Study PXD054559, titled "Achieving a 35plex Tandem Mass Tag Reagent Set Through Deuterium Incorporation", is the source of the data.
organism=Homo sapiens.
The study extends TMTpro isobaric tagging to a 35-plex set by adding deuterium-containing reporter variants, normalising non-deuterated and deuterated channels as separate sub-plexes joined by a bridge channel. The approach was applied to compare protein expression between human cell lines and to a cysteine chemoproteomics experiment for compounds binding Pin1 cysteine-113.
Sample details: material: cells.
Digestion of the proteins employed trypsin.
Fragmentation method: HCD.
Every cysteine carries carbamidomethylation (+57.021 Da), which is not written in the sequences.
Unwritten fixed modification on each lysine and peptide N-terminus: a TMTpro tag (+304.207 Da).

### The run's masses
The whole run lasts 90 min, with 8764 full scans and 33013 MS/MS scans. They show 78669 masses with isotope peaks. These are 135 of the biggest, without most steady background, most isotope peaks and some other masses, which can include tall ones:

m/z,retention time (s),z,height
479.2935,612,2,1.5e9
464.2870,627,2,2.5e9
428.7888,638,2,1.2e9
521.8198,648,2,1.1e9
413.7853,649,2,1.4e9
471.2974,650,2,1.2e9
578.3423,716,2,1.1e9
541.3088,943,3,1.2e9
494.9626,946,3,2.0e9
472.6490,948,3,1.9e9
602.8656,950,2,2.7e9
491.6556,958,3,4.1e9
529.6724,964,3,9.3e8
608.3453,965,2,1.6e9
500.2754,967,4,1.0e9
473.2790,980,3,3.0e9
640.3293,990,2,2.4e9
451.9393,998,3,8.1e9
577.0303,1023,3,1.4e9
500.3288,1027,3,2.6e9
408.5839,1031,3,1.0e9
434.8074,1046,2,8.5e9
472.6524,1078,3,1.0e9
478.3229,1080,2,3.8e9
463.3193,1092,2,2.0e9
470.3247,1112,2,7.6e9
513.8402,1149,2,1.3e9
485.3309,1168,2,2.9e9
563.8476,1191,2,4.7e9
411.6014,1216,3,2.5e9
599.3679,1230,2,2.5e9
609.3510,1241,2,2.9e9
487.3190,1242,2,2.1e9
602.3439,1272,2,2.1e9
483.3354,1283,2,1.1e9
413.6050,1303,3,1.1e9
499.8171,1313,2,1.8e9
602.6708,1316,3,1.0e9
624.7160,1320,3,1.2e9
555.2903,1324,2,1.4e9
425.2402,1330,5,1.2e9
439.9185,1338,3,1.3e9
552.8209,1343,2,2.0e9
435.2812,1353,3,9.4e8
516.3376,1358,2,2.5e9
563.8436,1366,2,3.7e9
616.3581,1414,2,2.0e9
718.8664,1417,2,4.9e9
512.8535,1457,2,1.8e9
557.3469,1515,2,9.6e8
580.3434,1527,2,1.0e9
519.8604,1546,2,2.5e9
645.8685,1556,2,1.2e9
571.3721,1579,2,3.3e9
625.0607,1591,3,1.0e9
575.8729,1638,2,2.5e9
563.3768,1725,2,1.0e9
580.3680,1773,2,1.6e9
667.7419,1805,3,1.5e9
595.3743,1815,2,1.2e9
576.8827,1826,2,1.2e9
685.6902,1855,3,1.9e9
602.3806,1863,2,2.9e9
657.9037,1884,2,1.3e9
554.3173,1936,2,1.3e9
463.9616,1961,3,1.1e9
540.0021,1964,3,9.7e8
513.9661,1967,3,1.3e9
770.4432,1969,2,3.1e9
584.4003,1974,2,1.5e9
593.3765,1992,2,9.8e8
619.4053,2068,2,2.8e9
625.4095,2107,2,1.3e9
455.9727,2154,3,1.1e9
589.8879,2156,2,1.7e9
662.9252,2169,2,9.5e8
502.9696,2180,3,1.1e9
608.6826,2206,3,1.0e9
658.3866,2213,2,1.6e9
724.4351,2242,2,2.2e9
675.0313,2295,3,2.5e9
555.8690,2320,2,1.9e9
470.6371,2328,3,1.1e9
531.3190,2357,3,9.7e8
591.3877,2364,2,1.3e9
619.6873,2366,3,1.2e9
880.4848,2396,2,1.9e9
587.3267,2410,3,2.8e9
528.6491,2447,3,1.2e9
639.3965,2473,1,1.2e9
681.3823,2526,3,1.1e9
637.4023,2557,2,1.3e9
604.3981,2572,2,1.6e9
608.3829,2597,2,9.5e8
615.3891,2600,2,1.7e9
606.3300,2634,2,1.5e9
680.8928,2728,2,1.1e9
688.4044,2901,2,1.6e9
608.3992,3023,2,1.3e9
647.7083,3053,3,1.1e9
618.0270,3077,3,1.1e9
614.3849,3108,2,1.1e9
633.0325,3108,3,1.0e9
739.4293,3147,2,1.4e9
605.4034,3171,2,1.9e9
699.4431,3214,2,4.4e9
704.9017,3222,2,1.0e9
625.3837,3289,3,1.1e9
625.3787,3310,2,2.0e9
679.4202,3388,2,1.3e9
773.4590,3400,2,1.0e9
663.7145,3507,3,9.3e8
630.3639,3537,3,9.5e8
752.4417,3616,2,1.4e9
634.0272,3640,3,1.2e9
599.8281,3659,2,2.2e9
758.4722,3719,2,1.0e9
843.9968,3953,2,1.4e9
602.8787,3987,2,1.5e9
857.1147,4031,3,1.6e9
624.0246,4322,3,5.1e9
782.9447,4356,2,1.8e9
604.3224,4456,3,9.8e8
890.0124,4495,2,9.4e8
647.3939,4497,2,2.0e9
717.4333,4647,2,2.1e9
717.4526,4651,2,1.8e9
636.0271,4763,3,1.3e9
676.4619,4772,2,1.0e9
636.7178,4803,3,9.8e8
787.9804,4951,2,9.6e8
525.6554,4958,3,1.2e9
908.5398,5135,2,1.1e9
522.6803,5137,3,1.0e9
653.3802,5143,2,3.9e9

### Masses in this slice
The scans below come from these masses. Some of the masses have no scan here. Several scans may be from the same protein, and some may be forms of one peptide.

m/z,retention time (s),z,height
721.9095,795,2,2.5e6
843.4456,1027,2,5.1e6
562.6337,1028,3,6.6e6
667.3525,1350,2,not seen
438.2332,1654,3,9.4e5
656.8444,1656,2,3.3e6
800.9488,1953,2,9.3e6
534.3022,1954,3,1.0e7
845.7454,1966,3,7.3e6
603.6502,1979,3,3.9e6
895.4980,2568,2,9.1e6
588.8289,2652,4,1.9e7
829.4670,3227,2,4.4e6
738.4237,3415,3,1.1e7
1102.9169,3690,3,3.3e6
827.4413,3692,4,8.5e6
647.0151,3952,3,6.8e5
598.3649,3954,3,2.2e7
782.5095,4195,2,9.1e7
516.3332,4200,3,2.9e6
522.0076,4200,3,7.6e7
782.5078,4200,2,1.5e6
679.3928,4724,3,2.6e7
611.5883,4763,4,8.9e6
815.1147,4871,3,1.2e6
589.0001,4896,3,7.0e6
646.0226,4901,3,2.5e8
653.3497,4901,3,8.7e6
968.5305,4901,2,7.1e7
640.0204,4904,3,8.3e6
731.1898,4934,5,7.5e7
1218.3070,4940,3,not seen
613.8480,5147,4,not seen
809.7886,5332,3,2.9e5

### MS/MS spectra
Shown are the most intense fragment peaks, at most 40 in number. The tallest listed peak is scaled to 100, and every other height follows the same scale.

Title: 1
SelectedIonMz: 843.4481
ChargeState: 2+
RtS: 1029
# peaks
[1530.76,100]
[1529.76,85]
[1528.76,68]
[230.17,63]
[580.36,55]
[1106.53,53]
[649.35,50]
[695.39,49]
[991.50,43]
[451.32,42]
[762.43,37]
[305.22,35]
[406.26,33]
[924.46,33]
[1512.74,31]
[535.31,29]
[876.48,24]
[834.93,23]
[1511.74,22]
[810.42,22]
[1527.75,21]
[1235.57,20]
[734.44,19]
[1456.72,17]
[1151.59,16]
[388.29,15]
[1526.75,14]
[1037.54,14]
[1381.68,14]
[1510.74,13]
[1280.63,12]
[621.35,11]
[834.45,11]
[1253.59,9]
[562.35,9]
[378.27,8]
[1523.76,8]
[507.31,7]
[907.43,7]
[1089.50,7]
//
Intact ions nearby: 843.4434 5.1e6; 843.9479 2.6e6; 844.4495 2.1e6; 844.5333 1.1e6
Ions assigned: 451.32 (y1 +K) | 580.36 (y2 +E) | 695.39 (y3 +D) | 810.42 (y4 +D) | 924.46 (y5 +N) | 1037.54 (y6 +L) | 1151.59 (y7 +N) | 1280.63 (y8 +E) | 406.26 (b1 +T) | 535.31 (b2 +E) | 649.35 (b3 +N) | 762.43 (b4 +L) | 876.48 (b5 +N) | 991.50 (b6 +D) | 1106.53 (b7 +D) | 1235.57 (b8 +E) | 562.35 (y2-H2O) | 907.43 (y5-NH3) | 1089.50 (b7-NH3) | 378.27 (a1) | 507.31 (a2) | 621.35 (a3) | 734.44 (a4) | 834.45 (precursor-H2O 2+) | 834.93 (precursor-NH3 2+) | 305.22 (intact tag)
Ranked matches:
#1 TENLNDDEK 0.99

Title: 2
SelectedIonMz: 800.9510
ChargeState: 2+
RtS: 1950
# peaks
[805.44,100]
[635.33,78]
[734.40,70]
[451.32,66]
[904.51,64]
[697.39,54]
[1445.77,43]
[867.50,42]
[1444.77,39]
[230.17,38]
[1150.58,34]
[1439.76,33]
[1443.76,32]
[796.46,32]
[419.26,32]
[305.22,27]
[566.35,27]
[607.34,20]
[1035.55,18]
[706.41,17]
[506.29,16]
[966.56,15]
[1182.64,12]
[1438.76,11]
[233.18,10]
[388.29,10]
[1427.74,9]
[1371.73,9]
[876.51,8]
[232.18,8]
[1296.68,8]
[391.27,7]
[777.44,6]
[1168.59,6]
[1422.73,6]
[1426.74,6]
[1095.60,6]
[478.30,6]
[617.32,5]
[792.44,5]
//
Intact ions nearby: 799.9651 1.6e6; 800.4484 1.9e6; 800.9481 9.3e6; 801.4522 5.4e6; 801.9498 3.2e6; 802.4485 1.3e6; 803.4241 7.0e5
Ions assigned: 451.32 (y1 +K) | 566.35 (y2 +D) | 697.39 (y3 +M) | 796.46 (y4 +V) | 867.50 (y5 +A) | 966.56 (y6 +V) | 1095.60 (y7 +E) | 1182.64 (y8 +S) | 419.26 (b1 +N) | 506.29 (b2 +S) | 635.33 (b3 +E) | 734.40 (b4 +V) | 805.44 (b5 +A) | 904.51 (b6 +V) | 1035.55 (b7 +M) | 1150.58 (b8 +D) | 617.32 (b3-H2O) | 391.27 (a1) | 478.30 (a2) | 607.34 (a3) | 706.41 (a4) | 777.44 (a5) | 876.51 (a6) | 792.44 (precursor-NH3 2+) | 305.22 (intact tag)
Ranked matches:
#1 NSEVAVMDK 0.99

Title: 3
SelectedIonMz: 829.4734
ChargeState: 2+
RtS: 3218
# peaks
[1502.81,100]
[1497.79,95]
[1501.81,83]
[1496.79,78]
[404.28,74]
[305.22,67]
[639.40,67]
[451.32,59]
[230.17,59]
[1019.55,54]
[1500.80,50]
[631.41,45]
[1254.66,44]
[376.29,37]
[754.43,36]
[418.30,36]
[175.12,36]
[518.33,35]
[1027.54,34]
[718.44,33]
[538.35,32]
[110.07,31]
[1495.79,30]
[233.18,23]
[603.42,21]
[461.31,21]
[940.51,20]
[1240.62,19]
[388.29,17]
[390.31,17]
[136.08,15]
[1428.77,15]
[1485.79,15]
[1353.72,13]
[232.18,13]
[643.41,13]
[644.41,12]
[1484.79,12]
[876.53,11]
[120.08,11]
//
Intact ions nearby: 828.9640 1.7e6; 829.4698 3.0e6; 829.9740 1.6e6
Ions assigned: 451.32 (y1 +K) | 538.35 (y2 +S) | 639.40 (y3 +T) | 754.43 (y4 +D) | 940.51 (y5 +W) | 1027.54 (y6 +S) | 1254.66 (y9 +GGL) | 404.28 (b1 +V) | 461.31 (b2 +G) | 518.33 (b3 +G) | 631.41 (b4 +L) | 718.44 (b5 +S) | 1019.55 (b7 +WD) | 376.29 (a1) | 603.42 (a4) | 305.22 (intact tag)
Ranked matches:
#1 VGGLSWDTSK 0.99

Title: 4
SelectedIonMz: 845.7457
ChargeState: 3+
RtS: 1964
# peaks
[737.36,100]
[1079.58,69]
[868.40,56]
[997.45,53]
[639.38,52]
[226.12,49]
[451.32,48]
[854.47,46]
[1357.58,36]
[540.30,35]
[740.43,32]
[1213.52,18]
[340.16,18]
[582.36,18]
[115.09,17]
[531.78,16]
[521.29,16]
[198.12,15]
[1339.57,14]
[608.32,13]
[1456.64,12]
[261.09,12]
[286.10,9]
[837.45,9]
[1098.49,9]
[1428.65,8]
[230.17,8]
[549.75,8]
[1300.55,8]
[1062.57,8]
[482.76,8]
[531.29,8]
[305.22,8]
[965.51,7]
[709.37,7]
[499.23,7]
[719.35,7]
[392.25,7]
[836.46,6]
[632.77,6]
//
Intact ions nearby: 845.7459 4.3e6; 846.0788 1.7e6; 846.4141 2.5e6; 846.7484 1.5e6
Ions assigned: 451.32 (y1 +K) | 582.36 (y2 +M) | 639.38 (y3 +G) | 740.43 (y4 +T) | 854.47 (y5 +N) | 1079.58 (y7 +PQ) | 540.30 (y7 2+) | 392.25 (b1 +S) | 521.29 (b2 +E) | 608.32 (b3 +S) | 737.36 (b4 +E) | 868.40 (b5 +M) | 997.45 (b6 +E) | 1098.49 (b7 +T) | 1213.52 (b8 +D) | 1300.55 (b9 +S) | 1357.58 (b10 +G) | 1456.64 (b11 +V) | 836.46 (y5-H2O) | 837.45 (y5-NH3) | 965.51 (y6-NH3) | 482.76 (y6-H2O 2+) | 1062.57 (y7-NH3) | 531.29 (y7-H2O 2+) | 531.78 (y7-NH3 2+) | 719.35 (b4-H2O) | 1339.57 (b10-H2O) | 709.37 (a4) | 1428.65 (a11) | 198.12 (internal PQ-CO) | 226.12 (internal PQ) | 261.09 (internal EM) | 340.16 (internal PQN) | 305.22 (intact tag)
Ranked matches:
#1 SESEMETDSGVPQNTGMK 0.99

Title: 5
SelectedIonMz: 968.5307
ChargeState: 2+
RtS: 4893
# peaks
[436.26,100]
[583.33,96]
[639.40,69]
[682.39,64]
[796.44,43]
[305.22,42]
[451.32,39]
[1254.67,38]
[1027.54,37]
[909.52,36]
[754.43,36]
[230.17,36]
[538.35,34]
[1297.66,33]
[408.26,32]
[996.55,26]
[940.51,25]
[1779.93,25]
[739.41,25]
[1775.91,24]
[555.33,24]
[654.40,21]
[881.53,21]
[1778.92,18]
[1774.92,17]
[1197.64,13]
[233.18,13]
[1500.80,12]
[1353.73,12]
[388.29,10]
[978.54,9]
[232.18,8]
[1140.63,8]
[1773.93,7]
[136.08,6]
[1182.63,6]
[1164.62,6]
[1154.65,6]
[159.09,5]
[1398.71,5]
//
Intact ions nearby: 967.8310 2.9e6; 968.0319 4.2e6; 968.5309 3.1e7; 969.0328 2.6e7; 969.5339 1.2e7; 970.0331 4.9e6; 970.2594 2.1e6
Against scan 3, this peptide measures about 278.11 Da heavier. Recurring here: scan 3's y1, y2, y3, y4, y5, y6 and y9. Moved by the same mass: that scan's b1 to 682.39 (b3 here), b2 to 739.41 (b4 here), b3 to 796.44 (b5 here), b4 to 909.52 (b6 here), b5 to 996.55 (b7 here).
Ions assigned: 451.32 (y1 +K) | 538.35 (y2 +S) | 639.40 (y3 +T) | 754.43 (y4 +D) | 940.51 (y5 +W) | 1027.54 (y6 +S) | 1140.63 (y7 +L) | 1197.64 (y8 +G) | 1254.67 (y9 +G) | 1353.73 (y10 +V) | 1500.80 (y11 +F) | 436.26 (b1 +M) | 583.33 (b2 +F) | 682.39 (b3 +V) | 739.41 (b4 +G) | 796.44 (b5 +G) | 909.52 (b6 +L) | 996.55 (b7 +S) | 1182.63 (b8 +W) | 1297.66 (b9 +D) | 1398.71 (b10 +T) | 978.54 (b7-H2O) | 1164.62 (b8-H2O) | 408.26 (a1) | 555.33 (a2) | 654.40 (a3) | 881.53 (a6) | 159.09 (immonium W) | 305.22 (intact tag)
Ranked matches:
#1 MFVGGLSWDTSK 0.99

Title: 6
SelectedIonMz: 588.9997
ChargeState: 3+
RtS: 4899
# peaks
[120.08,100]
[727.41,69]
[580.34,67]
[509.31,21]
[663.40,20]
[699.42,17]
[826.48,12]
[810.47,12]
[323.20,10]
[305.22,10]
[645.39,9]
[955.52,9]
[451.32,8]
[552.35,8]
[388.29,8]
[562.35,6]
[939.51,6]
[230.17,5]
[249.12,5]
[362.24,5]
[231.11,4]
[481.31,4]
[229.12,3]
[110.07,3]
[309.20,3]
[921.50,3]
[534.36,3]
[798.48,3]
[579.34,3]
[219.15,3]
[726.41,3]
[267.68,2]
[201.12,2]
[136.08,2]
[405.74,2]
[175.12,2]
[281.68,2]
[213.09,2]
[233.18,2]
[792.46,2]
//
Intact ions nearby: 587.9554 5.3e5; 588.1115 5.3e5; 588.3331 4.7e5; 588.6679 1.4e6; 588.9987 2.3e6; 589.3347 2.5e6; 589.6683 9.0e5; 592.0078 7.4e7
Ions assigned: 451.32 (y1 +K) | 534.36 (y2 +T(-18.01)) | 267.68 (y2 2+) | 663.40 (y3 +E) | 810.47 (y4 +F) | 405.74 (y4 2+) | 939.51 (y5 +E) | 362.24 (b1 +G) | 509.31 (b2 +F) | 580.34 (b3 +A) | 727.41 (b4 +F) | 826.48 (b5 +V) | 955.52 (b6 +E) | 645.39 (y3-H2O) | 323.20 (y3-H2O 2+) | 792.46 (y4-H2O) | 921.50 (y5-H2O) | 481.31 (a2) | 552.35 (a3) | 699.42 (a4) | 798.48 (a5) | 201.12 (internal VE-CO) | 213.09 (internal ET(-18.01)) | 229.12 (internal VE) | 120.08 (immonium F) | 305.22 (intact tag)
Ranked matches:
#1 GFAFVEFET(-18.01)K 0.85
#2 GFAFVEFE(-18.01)TK 0.05

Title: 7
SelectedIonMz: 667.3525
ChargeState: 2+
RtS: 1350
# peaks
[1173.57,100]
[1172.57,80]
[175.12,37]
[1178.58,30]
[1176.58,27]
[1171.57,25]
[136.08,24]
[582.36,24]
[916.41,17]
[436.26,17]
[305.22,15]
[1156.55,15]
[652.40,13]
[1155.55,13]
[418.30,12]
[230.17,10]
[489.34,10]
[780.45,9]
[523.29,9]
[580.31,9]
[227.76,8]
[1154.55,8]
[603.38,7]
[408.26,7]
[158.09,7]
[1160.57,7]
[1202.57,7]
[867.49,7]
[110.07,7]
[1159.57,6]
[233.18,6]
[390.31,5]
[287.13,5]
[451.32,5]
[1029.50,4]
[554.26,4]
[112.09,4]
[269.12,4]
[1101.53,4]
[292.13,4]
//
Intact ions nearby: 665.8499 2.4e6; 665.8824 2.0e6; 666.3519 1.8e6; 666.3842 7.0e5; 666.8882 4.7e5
Ions assigned: 175.12 (y1 +R) | 554.26 (y4 +SYE) | 916.41 (y7 +AYQ) | 418.30 (b1 +I) | 489.34 (b2 +A) | 652.40 (b3 +Y) | 780.45 (b4 +Q) | 867.49 (b5 +S) | 1159.57 (b7 +YE) | 158.09 (y1-NH3) | 287.13 (y2-NH3) | 269.12 (y4-NH3 2+) | 390.31 (a1) | 112.09 (immonium R-NH3) | 136.08 (immonium Y) | 305.22 (intact tag)
Ranked matches:
#1 IAYQSYER 0.90

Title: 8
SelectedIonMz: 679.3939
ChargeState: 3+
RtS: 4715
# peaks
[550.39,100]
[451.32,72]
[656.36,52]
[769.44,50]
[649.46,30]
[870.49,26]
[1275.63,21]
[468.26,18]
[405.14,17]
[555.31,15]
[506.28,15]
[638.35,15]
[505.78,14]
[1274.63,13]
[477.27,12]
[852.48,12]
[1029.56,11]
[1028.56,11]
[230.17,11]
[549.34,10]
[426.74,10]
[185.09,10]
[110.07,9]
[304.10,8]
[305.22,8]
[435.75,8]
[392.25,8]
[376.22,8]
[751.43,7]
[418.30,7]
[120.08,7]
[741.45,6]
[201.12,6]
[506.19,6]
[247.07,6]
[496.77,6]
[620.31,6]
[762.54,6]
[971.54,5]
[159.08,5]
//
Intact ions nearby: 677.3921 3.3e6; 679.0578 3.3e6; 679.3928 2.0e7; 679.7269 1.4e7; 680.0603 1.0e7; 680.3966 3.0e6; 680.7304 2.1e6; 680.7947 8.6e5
Ions assigned: 451.32 (y1 +K) | 550.39 (y2 +V) | 649.46 (y3 +V) | 762.54 (y4 +L) | 392.25 (b1 +S) | 555.31 (b2 +Y) | 656.36 (b3 +T) | 769.44 (b4 +L) | 870.49 (b5 +T) | 971.54 (b6 +T) | 1028.56 (b7 +G) | 1274.63 (b9 +MD) | 638.35 (b3-H2O) | 751.43 (b4-H2O) | 852.48 (b5-H2O) | 741.45 (a4) | 159.08 (internal TG) | 247.07 (internal MD) | 304.10 (internal GMD) | 405.14 (internal TGMD) | 305.22 (intact tag) | 1029.56 (b7 13C)
Ranked matches:
#1 SYTLTTGMDLVVK 0.99

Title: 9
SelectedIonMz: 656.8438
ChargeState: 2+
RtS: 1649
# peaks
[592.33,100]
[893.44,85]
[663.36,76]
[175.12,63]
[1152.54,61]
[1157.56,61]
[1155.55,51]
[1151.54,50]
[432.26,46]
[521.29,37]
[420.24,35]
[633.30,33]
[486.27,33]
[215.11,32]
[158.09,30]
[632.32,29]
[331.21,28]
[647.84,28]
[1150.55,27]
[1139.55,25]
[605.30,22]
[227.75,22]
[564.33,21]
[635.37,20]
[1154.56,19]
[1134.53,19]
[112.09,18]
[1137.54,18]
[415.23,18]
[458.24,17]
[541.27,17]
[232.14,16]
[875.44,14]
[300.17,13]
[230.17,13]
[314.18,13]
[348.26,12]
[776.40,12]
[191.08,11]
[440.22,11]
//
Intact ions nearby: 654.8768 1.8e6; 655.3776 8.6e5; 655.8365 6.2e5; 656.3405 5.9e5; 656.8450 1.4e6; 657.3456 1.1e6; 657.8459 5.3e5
Ions assigned: 175.12 (y1 +R) | 232.14 (y2 +G) | 331.21 (y3 +V) | 432.26 (y4 +T) | 893.44 (y8) | 420.24 (b1 +D) | 521.29 (b2 +T) | 592.33 (b3 +A) | 663.36 (b4 +A) | 158.09 (y1-NH3) | 215.11 (y2-NH3) | 314.18 (y3-NH3) | 415.23 (y4-NH3) | 632.32 (y5-H2O) | 633.30 (y5-NH3) | 875.44 (y8-H2O) | 564.33 (a3) | 635.37 (a4) | 647.84 (precursor-H2O 2+) | 112.09 (immonium R-NH3)
Ranked matches:
#1 DTAAW(+31.99)TVGR 0.90

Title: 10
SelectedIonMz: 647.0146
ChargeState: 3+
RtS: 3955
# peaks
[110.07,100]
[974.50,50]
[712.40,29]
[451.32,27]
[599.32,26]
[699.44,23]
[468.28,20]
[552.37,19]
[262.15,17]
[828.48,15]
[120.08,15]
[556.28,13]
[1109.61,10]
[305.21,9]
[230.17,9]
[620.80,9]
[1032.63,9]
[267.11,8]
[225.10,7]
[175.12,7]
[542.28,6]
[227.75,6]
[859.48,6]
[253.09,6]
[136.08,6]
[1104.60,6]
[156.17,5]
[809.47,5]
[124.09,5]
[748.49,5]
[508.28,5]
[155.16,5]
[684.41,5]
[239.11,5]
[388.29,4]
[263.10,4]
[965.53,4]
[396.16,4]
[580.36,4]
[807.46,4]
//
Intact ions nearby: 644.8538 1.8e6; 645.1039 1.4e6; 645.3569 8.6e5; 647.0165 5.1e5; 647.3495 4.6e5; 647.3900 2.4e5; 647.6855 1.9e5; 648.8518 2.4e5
Ions assigned: 451.32 (y1 +K) | 552.37 (y2 +T) | 699.44 (y3 +F) | 828.48 (y4 +E) | 965.53 (y5 +H) | 468.28 (b1 +Y) | 599.32 (b2 +M) | 712.40 (b3 +I) | 859.48 (b4 +F) | 974.50 (b5 +D) | 556.28 (b6 2+ +H) | 620.80 (b7 2+ +E) | 684.41 (a3) | 225.10 (internal DH-CO) | 239.11 (internal HE-CO) | 253.09 (internal DH) | 263.10 (internal FD) | 267.11 (internal HE) | 110.07 (immonium H) | 120.08 (immonium F) | 136.08 (immonium Y) | 305.21 (intact tag)
Ranked matches:
#1 YMIFDHEFTK 0.99

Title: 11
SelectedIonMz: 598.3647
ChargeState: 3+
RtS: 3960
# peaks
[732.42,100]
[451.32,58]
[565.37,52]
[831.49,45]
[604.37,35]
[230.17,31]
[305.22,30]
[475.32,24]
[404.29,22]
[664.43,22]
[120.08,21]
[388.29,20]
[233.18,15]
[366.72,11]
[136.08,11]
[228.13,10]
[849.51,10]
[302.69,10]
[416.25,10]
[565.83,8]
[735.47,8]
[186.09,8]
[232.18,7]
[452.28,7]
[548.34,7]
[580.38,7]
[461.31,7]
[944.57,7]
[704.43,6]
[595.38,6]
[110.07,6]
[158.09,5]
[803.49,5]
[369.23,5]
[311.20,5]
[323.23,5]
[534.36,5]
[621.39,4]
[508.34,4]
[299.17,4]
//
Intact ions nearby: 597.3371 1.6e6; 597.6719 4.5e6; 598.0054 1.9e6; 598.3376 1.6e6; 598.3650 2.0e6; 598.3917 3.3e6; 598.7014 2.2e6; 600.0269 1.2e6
Ions assigned: 451.32 (y1 +K) | 565.37 (y2 +N) | 664.43 (y3 +V) | 735.47 (y4 +A) | 849.51 (y5 +N) | 404.29 (b1 +V) | 475.32 (b2 +A) | 604.37 (b3 +E) | 732.42 (b4 +Q) | 831.49 (b5 +V) | 944.57 (b6 +L) | 548.34 (y2-NH3) | 704.43 (a4) | 803.49 (a5) | 158.09 (internal NA-CO) | 186.09 (internal NA) | 228.13 (internal QV) | 299.17 (internal LNA) | 305.22 (intact tag)
Ranked matches:
#1 VAEQVLNAVNK 0.99

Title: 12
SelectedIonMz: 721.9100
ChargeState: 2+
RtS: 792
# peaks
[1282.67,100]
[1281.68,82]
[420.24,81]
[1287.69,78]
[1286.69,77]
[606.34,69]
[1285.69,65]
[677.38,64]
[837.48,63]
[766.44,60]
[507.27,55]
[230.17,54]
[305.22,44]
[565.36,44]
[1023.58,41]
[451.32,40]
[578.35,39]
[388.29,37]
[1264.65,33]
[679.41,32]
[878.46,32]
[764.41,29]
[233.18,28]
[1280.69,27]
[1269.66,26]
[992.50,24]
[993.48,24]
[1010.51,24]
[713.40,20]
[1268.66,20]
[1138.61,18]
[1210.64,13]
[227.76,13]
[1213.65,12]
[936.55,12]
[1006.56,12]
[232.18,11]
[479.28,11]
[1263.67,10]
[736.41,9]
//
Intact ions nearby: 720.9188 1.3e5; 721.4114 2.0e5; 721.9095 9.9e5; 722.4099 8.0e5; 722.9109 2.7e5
Ions assigned: 451.32 (y1 +K) | 565.36 (y2 +N) | 679.41 (y3 +N) | 766.44 (y4 +S) | 837.48 (y5 +A) | 936.55 (y6 +V) | 1023.58 (y7 +S) | 420.24 (b1 +D) | 507.27 (b2 +S) | 606.34 (b3 +V) | 677.38 (b4 +A) | 764.41 (b5 +S) | 878.46 (b6 +N) | 992.50 (b7 +N) | 1006.56 (y7-NH3) | 479.28 (a2) | 578.35 (a3) | 736.41 (a5) | 713.40 (precursor-NH3 2+) | 305.22 (intact tag)
Ranked matches:
#1 DSVASNNK 0.99

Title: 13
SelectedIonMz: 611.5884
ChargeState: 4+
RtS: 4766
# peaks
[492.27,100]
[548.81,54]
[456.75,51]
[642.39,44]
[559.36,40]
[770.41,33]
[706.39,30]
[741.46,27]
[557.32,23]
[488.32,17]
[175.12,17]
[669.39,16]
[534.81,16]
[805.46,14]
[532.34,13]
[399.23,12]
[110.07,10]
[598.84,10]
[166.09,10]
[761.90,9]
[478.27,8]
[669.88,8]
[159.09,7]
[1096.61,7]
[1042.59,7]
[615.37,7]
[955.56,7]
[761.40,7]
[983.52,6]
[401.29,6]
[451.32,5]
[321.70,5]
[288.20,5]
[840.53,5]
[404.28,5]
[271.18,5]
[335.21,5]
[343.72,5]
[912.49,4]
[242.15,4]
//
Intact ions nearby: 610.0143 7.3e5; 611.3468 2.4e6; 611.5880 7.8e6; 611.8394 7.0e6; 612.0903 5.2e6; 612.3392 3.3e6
Ions assigned: 175.12 (y1 +R) | 288.20 (y2 +L) | 401.29 (y3 +L) | 488.32 (y4 +S) | 559.36 (y5 +A) | 706.39 (y6 +M(+15.99)) | 805.46 (y7 +V) | 404.28 (b1 +V) | 532.34 (b2 +Q) | 335.21 (b3 2+ +H) | 399.23 (b4 2+ +Q) | 912.49 (b5 +D) | 456.75 (b5 2+) | 983.52 (b6 +A) | 492.27 (b6 2+) | 1096.61 (b7 +L) | 548.81 (b7 2+) | 770.41 (b11 2+) | 271.18 (y2-NH3) | 642.39 (y6-CH4SO) | 741.46 (y7-CH4SO) | 840.53 (y8-CH4SO) | 955.56 (y9-CH4SO) | 1042.59 (y10-CH4SO) | 761.40 (b11-H2O 2+) | 761.90 (b11-NH3 2+) | 242.15 (internal LQ) | 110.07 (immonium H)
Ranked matches:
#1 VQHQDALQISDVVM(+15.99)ASLLR 0.99

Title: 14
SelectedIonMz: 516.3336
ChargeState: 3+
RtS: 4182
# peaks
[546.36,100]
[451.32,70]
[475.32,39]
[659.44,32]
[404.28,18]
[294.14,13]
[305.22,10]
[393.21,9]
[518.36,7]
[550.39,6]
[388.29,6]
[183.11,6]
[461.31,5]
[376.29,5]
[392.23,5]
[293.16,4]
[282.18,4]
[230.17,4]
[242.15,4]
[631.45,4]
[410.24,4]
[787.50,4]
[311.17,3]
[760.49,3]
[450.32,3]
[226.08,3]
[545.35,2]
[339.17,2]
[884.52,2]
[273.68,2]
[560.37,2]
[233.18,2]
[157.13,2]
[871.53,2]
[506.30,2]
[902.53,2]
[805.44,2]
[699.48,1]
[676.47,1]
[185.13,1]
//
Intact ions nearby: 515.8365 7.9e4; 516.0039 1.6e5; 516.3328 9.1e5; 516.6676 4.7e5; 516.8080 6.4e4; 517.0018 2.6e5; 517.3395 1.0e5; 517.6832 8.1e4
Ions assigned: 451.32 (y1 +K) | 550.39 (y2 +V) | 760.49 (y4 +N(-17.03)L) | 404.28 (b1 +V) | 475.32 (b2 +A) | 546.36 (b3 +A) | 659.44 (b4 +L) | 787.50 (b5 +Q) | 884.52 (b6 +N(-17.03)) | 871.53 (y5-NH3) | 376.29 (a1) | 518.36 (a3) | 631.45 (a4) | 157.13 (internal AL-CO) | 185.13 (internal AL) | 226.08 (internal QN(-17.03)) | 242.15 (internal LQ) | 339.17 (internal LQN(-17.03)) | 305.22 (intact tag)
Ranked matches:
#1 VAALQN(-17.03)LVK 0.75
#2 anything else 0.25

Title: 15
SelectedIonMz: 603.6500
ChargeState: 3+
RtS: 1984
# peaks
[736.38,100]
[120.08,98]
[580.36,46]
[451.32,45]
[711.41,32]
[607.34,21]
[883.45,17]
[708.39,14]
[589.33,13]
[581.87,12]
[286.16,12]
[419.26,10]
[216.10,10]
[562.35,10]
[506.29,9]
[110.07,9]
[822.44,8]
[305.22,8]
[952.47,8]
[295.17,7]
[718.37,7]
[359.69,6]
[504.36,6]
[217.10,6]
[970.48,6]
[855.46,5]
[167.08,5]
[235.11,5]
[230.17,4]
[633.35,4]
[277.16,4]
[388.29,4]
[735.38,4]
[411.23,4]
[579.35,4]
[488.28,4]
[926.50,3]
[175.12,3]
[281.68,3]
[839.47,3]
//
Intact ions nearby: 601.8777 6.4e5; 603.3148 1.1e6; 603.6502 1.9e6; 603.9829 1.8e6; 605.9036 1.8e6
Ions assigned: 451.32 (y1 +K) | 580.36 (y2 +E) | 711.41 (y3 +M) | 839.47 (y4 +Q) | 926.50 (y5 +S) | 419.26 (b1 +N) | 506.29 (b2 +S) | 607.34 (b3 +T) | 736.38 (b4 +E) | 883.45 (b5 +F) | 970.48 (b6 +S) | 562.35 (y2-H2O) | 281.68 (y2-H2O 2+) | 822.44 (y4-NH3) | 411.23 (y4-H2O 2+) | 488.28 (b2-H2O) | 589.33 (b3-H2O) | 718.37 (b4-H2O) | 952.47 (b6-H2O) | 579.35 (a3) | 708.39 (a4) | 855.46 (a5) | 216.10 (internal SQ) | 217.10 (internal FS-H2O) | 235.11 (internal FS) | 120.08 (immonium F) | 305.22 (intact tag)
Ranked matches:
#1 NSTEFSQMEK 0.99

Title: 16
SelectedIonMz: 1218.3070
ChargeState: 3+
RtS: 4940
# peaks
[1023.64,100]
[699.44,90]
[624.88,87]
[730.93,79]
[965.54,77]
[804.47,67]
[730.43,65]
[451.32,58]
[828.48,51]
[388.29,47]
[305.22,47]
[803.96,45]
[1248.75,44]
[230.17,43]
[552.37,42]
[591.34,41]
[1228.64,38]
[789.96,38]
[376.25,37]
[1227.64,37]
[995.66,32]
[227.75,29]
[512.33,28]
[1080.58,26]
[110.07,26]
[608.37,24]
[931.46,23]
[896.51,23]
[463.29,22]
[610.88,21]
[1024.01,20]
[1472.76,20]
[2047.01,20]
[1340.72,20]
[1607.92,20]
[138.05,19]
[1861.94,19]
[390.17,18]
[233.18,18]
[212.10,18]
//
Ions assigned: 451.32 (y1 +K) | 552.37 (y2 +T) | 699.44 (y3 +F) | 828.48 (y4 +E) | 965.54 (y5 +H) | 1080.58 (y6 +D) | 1227.64 (y7 +F) | 1340.72 (y8 +I) | 376.25 (b1 +A) | 463.29 (b2 +S) | 591.34 (b3 +Q) | 1023.64 (b4 +K) | 512.33 (b4 2+) | 1248.75 (b6 +PQ) | 624.88 (b6 2+) | 730.93 (b8 2+ +PN(+0.98)) | 1607.92 (b9 +F) | 804.47 (b9 2+) | 896.51 (b11 2+ +PS) | 995.66 (a4) | 390.17 (internal PEY) | 110.07 (immonium H) | 305.22 (intact tag) | 1228.64 (y7 13C)
Ranked matches:
#1 ASQKPQPN(+0.98)FPSPEYMIFDHEFTK picked at isotope +1 0.80
#2 ASQKPQPNFPSPEYMIFDHEFTK picked at isotope +2 0.05

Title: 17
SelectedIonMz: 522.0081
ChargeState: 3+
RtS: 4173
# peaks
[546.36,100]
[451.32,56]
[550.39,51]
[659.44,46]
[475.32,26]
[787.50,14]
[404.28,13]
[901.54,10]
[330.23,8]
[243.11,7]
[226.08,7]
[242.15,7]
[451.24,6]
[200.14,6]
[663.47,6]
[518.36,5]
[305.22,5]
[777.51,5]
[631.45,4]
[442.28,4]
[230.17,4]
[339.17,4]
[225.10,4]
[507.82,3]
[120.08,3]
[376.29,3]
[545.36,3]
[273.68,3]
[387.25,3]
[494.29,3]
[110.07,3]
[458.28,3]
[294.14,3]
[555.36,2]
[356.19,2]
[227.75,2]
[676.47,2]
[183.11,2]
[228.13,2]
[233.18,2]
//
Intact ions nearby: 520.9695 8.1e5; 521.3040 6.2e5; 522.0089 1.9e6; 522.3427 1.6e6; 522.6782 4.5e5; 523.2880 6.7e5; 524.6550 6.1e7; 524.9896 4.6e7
Ions assigned: 451.32 (y1 +K) | 550.39 (y2 +V) | 663.47 (y3 +L) | 777.51 (y4 +N) | 545.36 (y7 2+ +ALQ) | 404.28 (b1 +V) | 475.32 (b2 +A) | 546.36 (b3 +A) | 659.44 (b4 +L) | 787.50 (b5 +Q) | 901.54 (b6 +N) | 376.29 (a1) | 518.36 (a3) | 631.45 (a4) | 200.14 (internal NL-CO) | 228.13 (internal NL) | 242.15 (internal LQ) | 243.11 (internal QN) | 356.19 (internal LQN) | 305.22 (intact tag)
Ranked matches:
#1 VAALQNLVK 0.99

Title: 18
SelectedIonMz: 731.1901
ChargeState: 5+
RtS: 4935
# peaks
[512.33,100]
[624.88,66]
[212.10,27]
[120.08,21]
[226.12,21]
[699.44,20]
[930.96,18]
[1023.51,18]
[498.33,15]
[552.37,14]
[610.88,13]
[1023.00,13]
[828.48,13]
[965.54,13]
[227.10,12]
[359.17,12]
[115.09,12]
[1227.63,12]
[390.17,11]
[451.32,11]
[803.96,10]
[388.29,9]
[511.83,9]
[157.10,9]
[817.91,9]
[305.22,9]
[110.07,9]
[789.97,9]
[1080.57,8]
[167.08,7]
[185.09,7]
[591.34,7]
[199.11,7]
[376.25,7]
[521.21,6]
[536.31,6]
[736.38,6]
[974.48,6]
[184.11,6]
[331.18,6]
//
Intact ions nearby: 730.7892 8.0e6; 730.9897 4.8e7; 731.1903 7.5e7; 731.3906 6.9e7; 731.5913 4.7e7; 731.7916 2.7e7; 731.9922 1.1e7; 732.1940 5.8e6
Ions assigned: 451.32 (y1 +K) | 552.37 (y2 +T) | 699.44 (y3 +F) | 828.48 (y4 +E) | 965.54 (y5 +H) | 1080.57 (y6 +D) | 1227.63 (y7 +F) | 736.38 (y9 2+ +MI) | 817.91 (y10 2+ +Y) | 930.96 (y12 2+ +PE) | 974.48 (y13 2+ +S) | 1023.00 (y14 2+ +P) | 376.25 (b1 +A) | 591.34 (b3 +SQ) | 512.33 (b4 2+ +K) | 624.88 (b6 2+ +PQ) | 803.96 (b9 2+ +PNF) | 157.10 (internal PS-CO) | 167.08 (internal PS-H2O) | 184.11 (internal PN-CO) | 185.09 (internal PS) | 199.11 (internal PE-CO) | 212.10 (internal PN) | 226.12 (internal PQ) | 227.10 (internal PE) | 359.17 (internal PNF) | 390.17 (internal PEY) | 521.21 (internal PEYM) | 110.07 (immonium H) | 120.08 (immonium F) | 305.22 (intact tag) | 1023.51 (y14 2+ 13C)
Ranked matches:
#1 ASQKPQPNFPSPEYMIFDHEFTK picked at isotope +1 0.99

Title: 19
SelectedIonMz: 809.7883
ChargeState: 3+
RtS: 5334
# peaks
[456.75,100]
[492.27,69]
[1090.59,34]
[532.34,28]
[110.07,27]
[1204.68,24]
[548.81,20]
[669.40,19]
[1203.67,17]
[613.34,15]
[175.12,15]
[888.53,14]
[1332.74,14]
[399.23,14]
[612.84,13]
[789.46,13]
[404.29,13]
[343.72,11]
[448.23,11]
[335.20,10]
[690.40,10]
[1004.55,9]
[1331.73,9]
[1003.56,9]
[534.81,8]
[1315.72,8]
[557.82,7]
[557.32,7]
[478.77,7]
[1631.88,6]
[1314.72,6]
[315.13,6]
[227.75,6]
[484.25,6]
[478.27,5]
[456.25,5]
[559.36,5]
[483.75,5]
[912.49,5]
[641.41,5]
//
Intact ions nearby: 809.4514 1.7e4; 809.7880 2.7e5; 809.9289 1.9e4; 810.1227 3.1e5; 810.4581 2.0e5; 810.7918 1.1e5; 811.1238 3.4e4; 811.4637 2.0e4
Relative to scan 13, this peptide measures about 15.98 Da lighter. Recurring here: scan 13's b3 2+, b4 2+, b5, b5 2+, b6 2+, b7 2+, y1 and y5. Shifted by that mass: scan 13's y6 to 690.40, y7 to 789.46.
Ions assigned: 175.12 (y1 +R) | 559.36 (y5) | 690.40 (y6 +M) | 789.46 (y7 +V) | 888.53 (y8 +V) | 1003.56 (y9 +D) | 1090.59 (y10 +S) | 1203.67 (y11 +I) | 1331.73 (y12 +Q) | 404.29 (b1 +V) | 532.34 (b2 +Q) | 669.40 (b3 +H) | 335.20 (b3 2+) | 399.23 (b4 2+ +Q) | 912.49 (b5 +D) | 456.75 (b5 2+) | 492.27 (b6 2+ +A) | 548.81 (b7 2+ +L) | 612.84 (b8 2+ +Q) | 1314.72 (y12-NH3) | 448.23 (b5-NH3 2+) | 483.75 (b6-NH3 2+) | 641.41 (a3) | 315.13 (internal QDA) | 110.07 (immonium H) | 484.25 (b6-NH3 2+ 13C) | 613.34 (b8 2+ 13C) | 1004.55 (y9 13C) | 1204.68 (y11 13C) | 1315.72 (y12-NH3 13C) | 1332.74 (y12 13C)
Ranked matches:
#1 VQHQDALQISDVVMASLLR 0.99

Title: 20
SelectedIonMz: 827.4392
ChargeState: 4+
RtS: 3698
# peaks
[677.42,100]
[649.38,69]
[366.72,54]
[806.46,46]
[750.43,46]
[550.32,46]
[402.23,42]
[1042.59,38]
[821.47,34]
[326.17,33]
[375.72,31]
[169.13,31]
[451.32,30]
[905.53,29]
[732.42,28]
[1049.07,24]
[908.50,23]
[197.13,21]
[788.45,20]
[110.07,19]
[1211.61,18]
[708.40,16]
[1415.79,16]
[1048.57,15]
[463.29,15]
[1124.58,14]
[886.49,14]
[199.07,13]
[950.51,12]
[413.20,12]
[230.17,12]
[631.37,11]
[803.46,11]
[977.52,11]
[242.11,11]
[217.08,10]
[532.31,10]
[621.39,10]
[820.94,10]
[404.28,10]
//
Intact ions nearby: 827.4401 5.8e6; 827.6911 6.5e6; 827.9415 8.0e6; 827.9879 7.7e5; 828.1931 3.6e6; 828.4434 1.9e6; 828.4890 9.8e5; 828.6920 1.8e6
Ions assigned: 451.32 (y1 +K) | 677.42 (y3 +PE) | 806.46 (y4 +E) | 905.53 (y5 +V) | 1042.59 (y6 +H) | 1415.79 (y9 +PYL) | 708.40 (y9 2+) | 950.51 (y13 2+) | 1048.57 (y15 2+ +PV) | 463.29 (b2 +SA) | 550.32 (b3 +S) | 649.38 (b4 +V) | 750.43 (b5 +T) | 821.47 (b6 +A) | 908.50 (b7 +S) | 1124.58 (b9 +SE) | 1211.61 (b10 +S) | 788.45 (y4-H2O) | 820.94 (y11-NH3 2+) | 532.31 (b3-H2O) | 631.37 (b4-H2O) | 732.42 (b5-H2O) | 803.46 (b6-H2O) | 977.52 (b8-H2O) | 621.39 (a4) | 169.13 (internal PV-CO) | 197.13 (internal PV) | 199.07 (internal SE-H2O) | 217.08 (internal SE) | 326.17 (internal PVE) | 413.20 (internal ESPV) | 110.07 (immonium H) | 1049.07 (y15 2+ 13C)
Ranked matches:
#1 SASVTASSESPVEIQNPYLHVEPEK 0.99

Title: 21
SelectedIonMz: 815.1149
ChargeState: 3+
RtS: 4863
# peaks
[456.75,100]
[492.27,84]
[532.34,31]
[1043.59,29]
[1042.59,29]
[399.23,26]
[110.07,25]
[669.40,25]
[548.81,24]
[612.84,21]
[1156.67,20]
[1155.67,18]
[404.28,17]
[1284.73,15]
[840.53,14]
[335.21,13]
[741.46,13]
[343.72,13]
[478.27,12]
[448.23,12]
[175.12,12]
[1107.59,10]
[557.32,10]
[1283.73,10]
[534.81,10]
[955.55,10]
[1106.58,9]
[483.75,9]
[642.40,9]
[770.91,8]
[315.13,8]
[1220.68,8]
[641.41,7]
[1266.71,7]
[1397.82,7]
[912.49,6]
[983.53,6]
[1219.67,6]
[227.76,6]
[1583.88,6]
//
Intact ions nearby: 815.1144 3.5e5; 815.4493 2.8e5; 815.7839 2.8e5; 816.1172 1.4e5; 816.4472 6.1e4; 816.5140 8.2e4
Same neutral mass as scan 13, at another charge, but 2 min later. The peaks in common include that scan's b3 2+, b4 2+, b5, b5 2+, b6, b6 2+, b7 2+ and y1.
Ions assigned: 175.12 (y1 +R) | 1106.58 (y10) | 1219.67 (y11 +I) | 404.28 (b1 +V) | 532.34 (b2 +Q) | 669.40 (b3 +H) | 335.21 (b3 2+) | 399.23 (b4 2+ +Q) | 912.49 (b5 +D) | 456.75 (b5 2+) | 983.53 (b6 +A) | 492.27 (b6 2+) | 548.81 (b7 2+ +L) | 612.84 (b8 2+ +Q) | 642.40 (y6-CH4SO) | 741.46 (y7-CH4SO) | 840.53 (y8-CH4SO) | 1042.59 (y10-CH4SO) | 1155.67 (y11-CH4SO) | 1283.73 (y12-CH4SO) | 448.23 (b5-NH3 2+) | 483.75 (b6-NH3 2+) | 641.41 (a3) | 315.13 (internal QDA) | 110.07 (immonium H) | 1043.59 (y10-CH4SO 13C) | 1107.59 (y10 13C) | 1156.67 (y11-CH4SO 13C) | 1220.68 (y11 13C) | 1284.73 (y12-CH4SO 13C)
Ranked matches:
#1 VQHQDALQISDVVM(+15.99)ASLLR 0.99

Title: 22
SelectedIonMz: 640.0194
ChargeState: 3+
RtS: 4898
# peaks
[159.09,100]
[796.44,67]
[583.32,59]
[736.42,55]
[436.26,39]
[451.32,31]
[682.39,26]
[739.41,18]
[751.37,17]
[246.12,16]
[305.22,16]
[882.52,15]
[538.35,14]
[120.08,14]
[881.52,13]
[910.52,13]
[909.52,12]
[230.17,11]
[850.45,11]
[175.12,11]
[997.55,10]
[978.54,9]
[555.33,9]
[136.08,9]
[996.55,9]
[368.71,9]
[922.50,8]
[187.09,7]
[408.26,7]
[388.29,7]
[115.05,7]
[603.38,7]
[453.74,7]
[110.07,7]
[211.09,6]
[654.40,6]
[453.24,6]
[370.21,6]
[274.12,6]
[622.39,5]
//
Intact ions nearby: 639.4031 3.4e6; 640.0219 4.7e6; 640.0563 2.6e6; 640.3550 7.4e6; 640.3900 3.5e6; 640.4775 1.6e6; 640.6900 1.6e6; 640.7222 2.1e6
Against scan 5, this peptide measures about 18.01 Da lighter. The peaks in common include that scan's b2, b3, b4, b5, b6, b7, y1 and y2. Shifted by that mass: that scan's y4 to 736.42, y5 to 922.50.
Ions assigned: 451.32 (y1 +K) | 538.35 (y2 +S) | 736.42 (y4 +DT(-18.01)) | 368.71 (y4 2+) | 922.50 (y5 +W) | 436.26 (b1 +M) | 583.32 (b2 +F) | 682.39 (b3 +V) | 739.41 (b4 +G) | 796.44 (b5 +G) | 909.52 (b6 +L) | 996.55 (b7 +S) | 603.38 (y3-H2O) | 453.24 (y5-NH3 2+) | 978.54 (b7-H2O) | 408.26 (a1) | 555.33 (a2) | 654.40 (a3) | 881.52 (a6) | 115.05 (internal GG) | 246.12 (internal SW-CO) | 274.12 (internal SW) | 120.08 (immonium F) | 159.09 (immonium W) | 305.22 (intact tag) | 453.74 (y5-NH3 2+ 13C) | 910.52 (b6 13C) | 997.55 (b7 13C)
Ranked matches:
#1 MFVGGLSWDT(-18.01)SK 0.85
#2 anything else 0.15

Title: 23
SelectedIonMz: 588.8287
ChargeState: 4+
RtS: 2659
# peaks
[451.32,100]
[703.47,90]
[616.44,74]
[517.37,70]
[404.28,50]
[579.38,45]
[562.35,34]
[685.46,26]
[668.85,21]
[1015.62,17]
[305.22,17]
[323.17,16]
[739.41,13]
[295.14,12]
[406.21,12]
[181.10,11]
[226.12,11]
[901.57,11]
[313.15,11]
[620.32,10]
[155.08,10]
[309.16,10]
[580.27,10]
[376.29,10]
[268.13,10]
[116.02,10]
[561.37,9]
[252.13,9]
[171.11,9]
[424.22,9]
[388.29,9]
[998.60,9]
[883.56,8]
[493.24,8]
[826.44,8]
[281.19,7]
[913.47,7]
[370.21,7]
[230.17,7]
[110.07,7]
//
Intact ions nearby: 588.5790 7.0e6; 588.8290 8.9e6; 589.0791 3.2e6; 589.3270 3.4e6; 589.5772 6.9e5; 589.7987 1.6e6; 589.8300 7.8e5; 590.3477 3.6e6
Ions assigned: 451.32 (y1 +K) | 579.38 (y2 +Q) | 739.41 (y3 +C) | 370.21 (y3 2+) | 826.44 (y4 +S) | 913.47 (y5 +S) | 620.32 (y9 2+) | 668.85 (y10 2+ +P) | 404.28 (b1 +V) | 517.37 (b2 +L) | 616.44 (b3 +V) | 703.47 (b4 +S) | 901.57 (b6 +PT) | 1015.62 (b7 +N) | 561.37 (y2-H2O) | 562.35 (y2-NH3) | 685.46 (b4-H2O) | 883.56 (b6-H2O) | 376.29 (a1) | 155.08 (internal PG) | 226.12 (internal PGA) | 252.13 (internal PPG) | 295.14 (internal PTN-H2O) | 309.16 (internal NPP) | 313.15 (internal PTN) | 323.17 (internal PPGA) | 424.22 (internal PPGAT) | 305.22 (intact tag)
Ranked matches:
#1 VLVSPTNPPGATSSCQK picked at isotope +1 0.99

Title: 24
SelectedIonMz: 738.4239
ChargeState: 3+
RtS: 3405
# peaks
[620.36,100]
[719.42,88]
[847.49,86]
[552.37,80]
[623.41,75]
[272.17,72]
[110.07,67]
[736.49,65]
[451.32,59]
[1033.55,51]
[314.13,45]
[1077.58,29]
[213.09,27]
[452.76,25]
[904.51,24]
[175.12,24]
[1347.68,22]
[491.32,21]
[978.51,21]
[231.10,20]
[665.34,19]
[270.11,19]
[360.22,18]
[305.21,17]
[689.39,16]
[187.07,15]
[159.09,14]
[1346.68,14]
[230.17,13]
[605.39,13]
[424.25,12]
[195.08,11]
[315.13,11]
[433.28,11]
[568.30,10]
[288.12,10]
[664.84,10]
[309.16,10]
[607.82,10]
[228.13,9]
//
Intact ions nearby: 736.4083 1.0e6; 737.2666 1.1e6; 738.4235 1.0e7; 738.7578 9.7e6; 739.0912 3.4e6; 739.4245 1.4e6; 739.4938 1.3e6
Ions assigned: 451.32 (y1 +K) | 552.37 (y2 +T) | 623.41 (y3 +A) | 736.49 (y4 +I) | 491.32 (b2 +SV) | 620.36 (b3 +E) | 719.42 (b4 +V) | 847.49 (b5 +Q) | 904.51 (b6 +G) | 1033.55 (b7 +E) | 605.39 (y3-H2O) | 1346.68 (b10-H2O) | 187.07 (internal GE) | 213.09 (internal ET-H2O) | 228.13 (internal VQ) | 231.10 (internal ET) | 270.11 (internal GET-H2O) | 288.12 (internal GET) | 305.21 (intact tag) | 1347.68 (b10-H2O 13C)
Ranked matches:
#1 SVEVQGETETIIATK 0.99

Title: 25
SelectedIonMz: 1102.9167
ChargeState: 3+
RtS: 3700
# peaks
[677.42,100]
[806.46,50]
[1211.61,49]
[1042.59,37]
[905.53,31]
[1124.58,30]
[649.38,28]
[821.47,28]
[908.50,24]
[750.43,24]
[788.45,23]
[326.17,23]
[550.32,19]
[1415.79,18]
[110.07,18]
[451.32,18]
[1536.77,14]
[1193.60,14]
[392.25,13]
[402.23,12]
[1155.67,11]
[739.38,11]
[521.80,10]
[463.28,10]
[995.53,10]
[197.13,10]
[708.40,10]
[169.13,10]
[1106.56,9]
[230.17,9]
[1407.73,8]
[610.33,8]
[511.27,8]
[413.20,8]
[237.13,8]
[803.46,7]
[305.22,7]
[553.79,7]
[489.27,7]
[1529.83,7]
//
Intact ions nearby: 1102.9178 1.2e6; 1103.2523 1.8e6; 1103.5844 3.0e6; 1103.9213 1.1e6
The same neutral mass as scan 20, in a different charge state and at about the same time. The peaks in common include scan 20's b10, y1, y3, y4, y5, y6, y9 and y9 2+.
Ions assigned: 451.32 (y1 +K) | 677.42 (y3 +PE) | 806.46 (y4 +E) | 905.53 (y5 +V) | 1042.59 (y6 +H) | 521.80 (y6 2+) | 1155.67 (y7 +L) | 1415.79 (y9 +PY) | 708.40 (y9 2+) | 1529.83 (y10 +N) | 392.25 (b1 +S) | 463.28 (b2 +A) | 550.32 (b3 +S) | 649.38 (b4 +V) | 750.43 (b5 +T) | 821.47 (b6 +A) | 908.50 (b7 +S) | 995.53 (b8 +S) | 1124.58 (b9 +E) | 1211.61 (b10 +S) | 1407.73 (b12 +PV) | 1536.77 (b13 +E) | 788.45 (y4-H2O) | 803.46 (b6-H2O) | 1106.56 (b9-H2O) | 1193.60 (b10-H2O) | 169.13 (internal PV-CO) | 197.13 (internal PV) | 237.13 (internal HV) | 326.17 (internal PVE) | 413.20 (internal ESPV) | 511.27 (internal PYLH) | 610.33 (internal PYLHV) | 739.38 (internal PYLHVE) | 110.07 (immonium H) | 305.22 (intact tag)
Ranked matches:
#1 SASVTASSESPVEIQNPYLHVEPEK 0.99

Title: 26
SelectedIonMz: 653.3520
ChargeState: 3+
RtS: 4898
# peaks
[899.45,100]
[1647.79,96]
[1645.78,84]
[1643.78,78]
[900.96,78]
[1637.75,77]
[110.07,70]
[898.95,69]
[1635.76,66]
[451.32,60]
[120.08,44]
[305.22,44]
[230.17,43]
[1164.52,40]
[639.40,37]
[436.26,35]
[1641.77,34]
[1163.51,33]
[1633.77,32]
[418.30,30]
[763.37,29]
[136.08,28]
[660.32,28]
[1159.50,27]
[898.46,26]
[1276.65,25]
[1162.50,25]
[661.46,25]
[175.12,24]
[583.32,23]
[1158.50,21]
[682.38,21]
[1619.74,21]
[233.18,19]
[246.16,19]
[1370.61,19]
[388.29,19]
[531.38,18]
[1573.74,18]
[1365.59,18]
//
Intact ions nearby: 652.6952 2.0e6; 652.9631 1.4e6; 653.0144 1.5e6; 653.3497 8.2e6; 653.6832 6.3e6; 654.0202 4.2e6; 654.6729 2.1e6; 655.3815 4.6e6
Ions assigned: 451.32 (y1 +K) | 639.40 (y3 +TS) | 1276.65 (y9) | 436.26 (b1 +M) | 583.32 (b2 +F) | 120.08 (immonium F) | 305.22 (intact tag)
Ranked matches:
#1 MFVGGLSWDTSK + a sodium ion in place of a proton (+21.982 Da) (site open) 0.40
#2 anything else 0.60

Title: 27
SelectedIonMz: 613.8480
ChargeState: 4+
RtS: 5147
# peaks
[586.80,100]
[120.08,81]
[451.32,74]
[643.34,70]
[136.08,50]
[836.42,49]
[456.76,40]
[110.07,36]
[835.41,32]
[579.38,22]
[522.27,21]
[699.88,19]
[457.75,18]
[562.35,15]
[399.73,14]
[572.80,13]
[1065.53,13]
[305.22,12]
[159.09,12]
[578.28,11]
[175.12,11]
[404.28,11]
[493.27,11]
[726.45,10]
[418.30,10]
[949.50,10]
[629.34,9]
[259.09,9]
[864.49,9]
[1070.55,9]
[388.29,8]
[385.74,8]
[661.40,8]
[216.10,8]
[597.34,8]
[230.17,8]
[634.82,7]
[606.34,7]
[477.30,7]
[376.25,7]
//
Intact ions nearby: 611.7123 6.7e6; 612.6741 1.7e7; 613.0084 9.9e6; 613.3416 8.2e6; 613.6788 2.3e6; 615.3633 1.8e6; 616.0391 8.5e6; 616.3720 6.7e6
Ions assigned: 451.32 (y1 +K) | 579.38 (y2 +Q) | 726.45 (y3 +F) | 418.30 (b1 +L) | 661.40 (b3 +GW) | 399.73 (b4 2+ +H) | 456.76 (b5 2+ +N) | 522.27 (b6 2+ +M) | 586.80 (b7 2+ +E) | 643.34 (b8 2+ +L) | 699.88 (b9 2+ +L) | 562.35 (y2-NH3) | 578.28 (b7-NH3 2+) | 634.82 (b8-NH3 2+) | 216.10 (internal SQ) | 110.07 (immonium H) | 120.08 (immonium F) | 159.09 (immonium W) | 305.22 (intact tag)
Ranked matches:
#1 LGWHNMELLLSQFQK 0.99

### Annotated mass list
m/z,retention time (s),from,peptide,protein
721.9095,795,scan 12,DSVASNNK,NOL8
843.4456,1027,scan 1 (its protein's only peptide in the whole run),TENLNDDEK,LCP1 (rests on one peptide)
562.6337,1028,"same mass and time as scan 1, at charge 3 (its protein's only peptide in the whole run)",TENLNDDEK,LCP1 (rests on one peptide)
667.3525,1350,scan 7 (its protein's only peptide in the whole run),IAYQSYER,TMCC1 (rests on one peptide)
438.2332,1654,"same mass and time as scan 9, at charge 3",DTAAW(+31.99)TVGR,KPNB1
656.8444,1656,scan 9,DTAAW(+31.99)TVGR,KPNB1
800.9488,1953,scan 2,NSEVAVMDK,TP53BP2
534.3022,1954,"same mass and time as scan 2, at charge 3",NSEVAVMDK,TP53BP2
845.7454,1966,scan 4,SESEMETDSGVPQNTGMK,LARP7
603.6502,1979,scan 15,NSTEFSQMEK,NOL8
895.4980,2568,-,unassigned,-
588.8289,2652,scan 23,VLVSPTNPPGATSSCQK picked at isotope +1,USO1
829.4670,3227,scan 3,VGGLSWDTSK,HNRNPAB (or a close relative)
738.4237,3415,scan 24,SVEVQGETETIIATK,USO1
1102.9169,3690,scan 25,SASVTASSESPVEIQNPYLHVEPEK,TP53BP2
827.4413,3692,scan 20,SASVTASSESPVEIQNPYLHVEPEK,TP53BP2
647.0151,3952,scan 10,YMIFDHEFTK,USO1
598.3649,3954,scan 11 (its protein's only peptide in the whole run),VAEQVLNAVNK,SCPEP1 (rests on one peptide)
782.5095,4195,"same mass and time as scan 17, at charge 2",VAALQNLVK,KPNB1
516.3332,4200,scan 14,VAALQN(-17.03)LVK (uncertain),"KPNB1, if the peptide is right"
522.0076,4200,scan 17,VAALQNLVK,KPNB1
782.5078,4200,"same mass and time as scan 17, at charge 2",VAALQNLVK,KPNB1
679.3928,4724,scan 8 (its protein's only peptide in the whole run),SYTLTTGMDLVVK,IFT27 (rests on one peptide)
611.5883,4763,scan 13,VQHQDALQISDVVM(+15.99)ASLLR,KPNB1
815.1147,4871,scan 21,VQHQDALQISDVVM(+15.99)ASLLR,KPNB1
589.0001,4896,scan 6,GFAFVEFET(-18.01)K (site uncertain),LARP7
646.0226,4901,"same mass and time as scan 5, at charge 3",MFVGGLSWDTSK,HNRNPAB (or a close relative)
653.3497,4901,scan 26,"MFVGGLSWDTSK plus a sodium ion in place of a proton (+21.982 Da), site not determined (only a guess)","HNRNPAB (or a close relative), if the peptide is right"
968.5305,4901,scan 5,MFVGGLSWDTSK,HNRNPAB (or a close relative)
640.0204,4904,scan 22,MFVGGLSWDT(-18.01)SK,HNRNPAB (or a close relative)
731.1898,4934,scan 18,ASQKPQPNFPSPEYMIFDHEFTK picked at isotope +1,USO1
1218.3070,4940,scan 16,ASQKPQPN(+0.98)FPSPEYMIFDHEFTK picked at isotope +1 (uncertain),USO1
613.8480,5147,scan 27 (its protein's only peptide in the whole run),LGWHNMELLLSQFQK,POLQ (rests on one peptide)
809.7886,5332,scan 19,VQHQDALQISDVVMASLLR,KPNB1

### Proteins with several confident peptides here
- Scans 2, 20 and 25: 2 peptides of Apoptosis-stimulating of p53 protein 2 (TP53BP2, Q13625). These scans cover residues 295-303 and 774-798 of its 1128 residues.
- Scans 3, 5 and 22: 2 peptides of Isoform 3 of Heterogeneous nuclear ribonucleoprotein A/B (HNRNPAB, Q99729-3). These scans cover residues 72-83 of its 285 residues. Each could also come from a close relative. Scan 26 may belong here too.
- Scans 4 and 6: 2 peptides of La-related protein 7 (LARP7, Q4G0J3). These scans cover residues 167-176 and 411-428 of its 582 residues.
- Scans 9, 13, 17, 19 and 21: 3 peptides of Importin subunit beta-1 (KPNB1, Q14974). These scans cover residues 235-243, 426-434 and 595-613 of its 876 residues. Scan 14 may belong here too.
- Scans 10, 16, 18, 23 and 24: 4 peptides of General vesicular transport factor p115 (USO1, O60763). These scans cover residues 289-305, 593-615 and 828-842 of its 962 residues.
- Scans 12 and 15: 2 peptides of Nucleolar protein 8 (NOL8, Q76FK4). These scans cover residues 396-405 and 591-598 of its 1167 residues.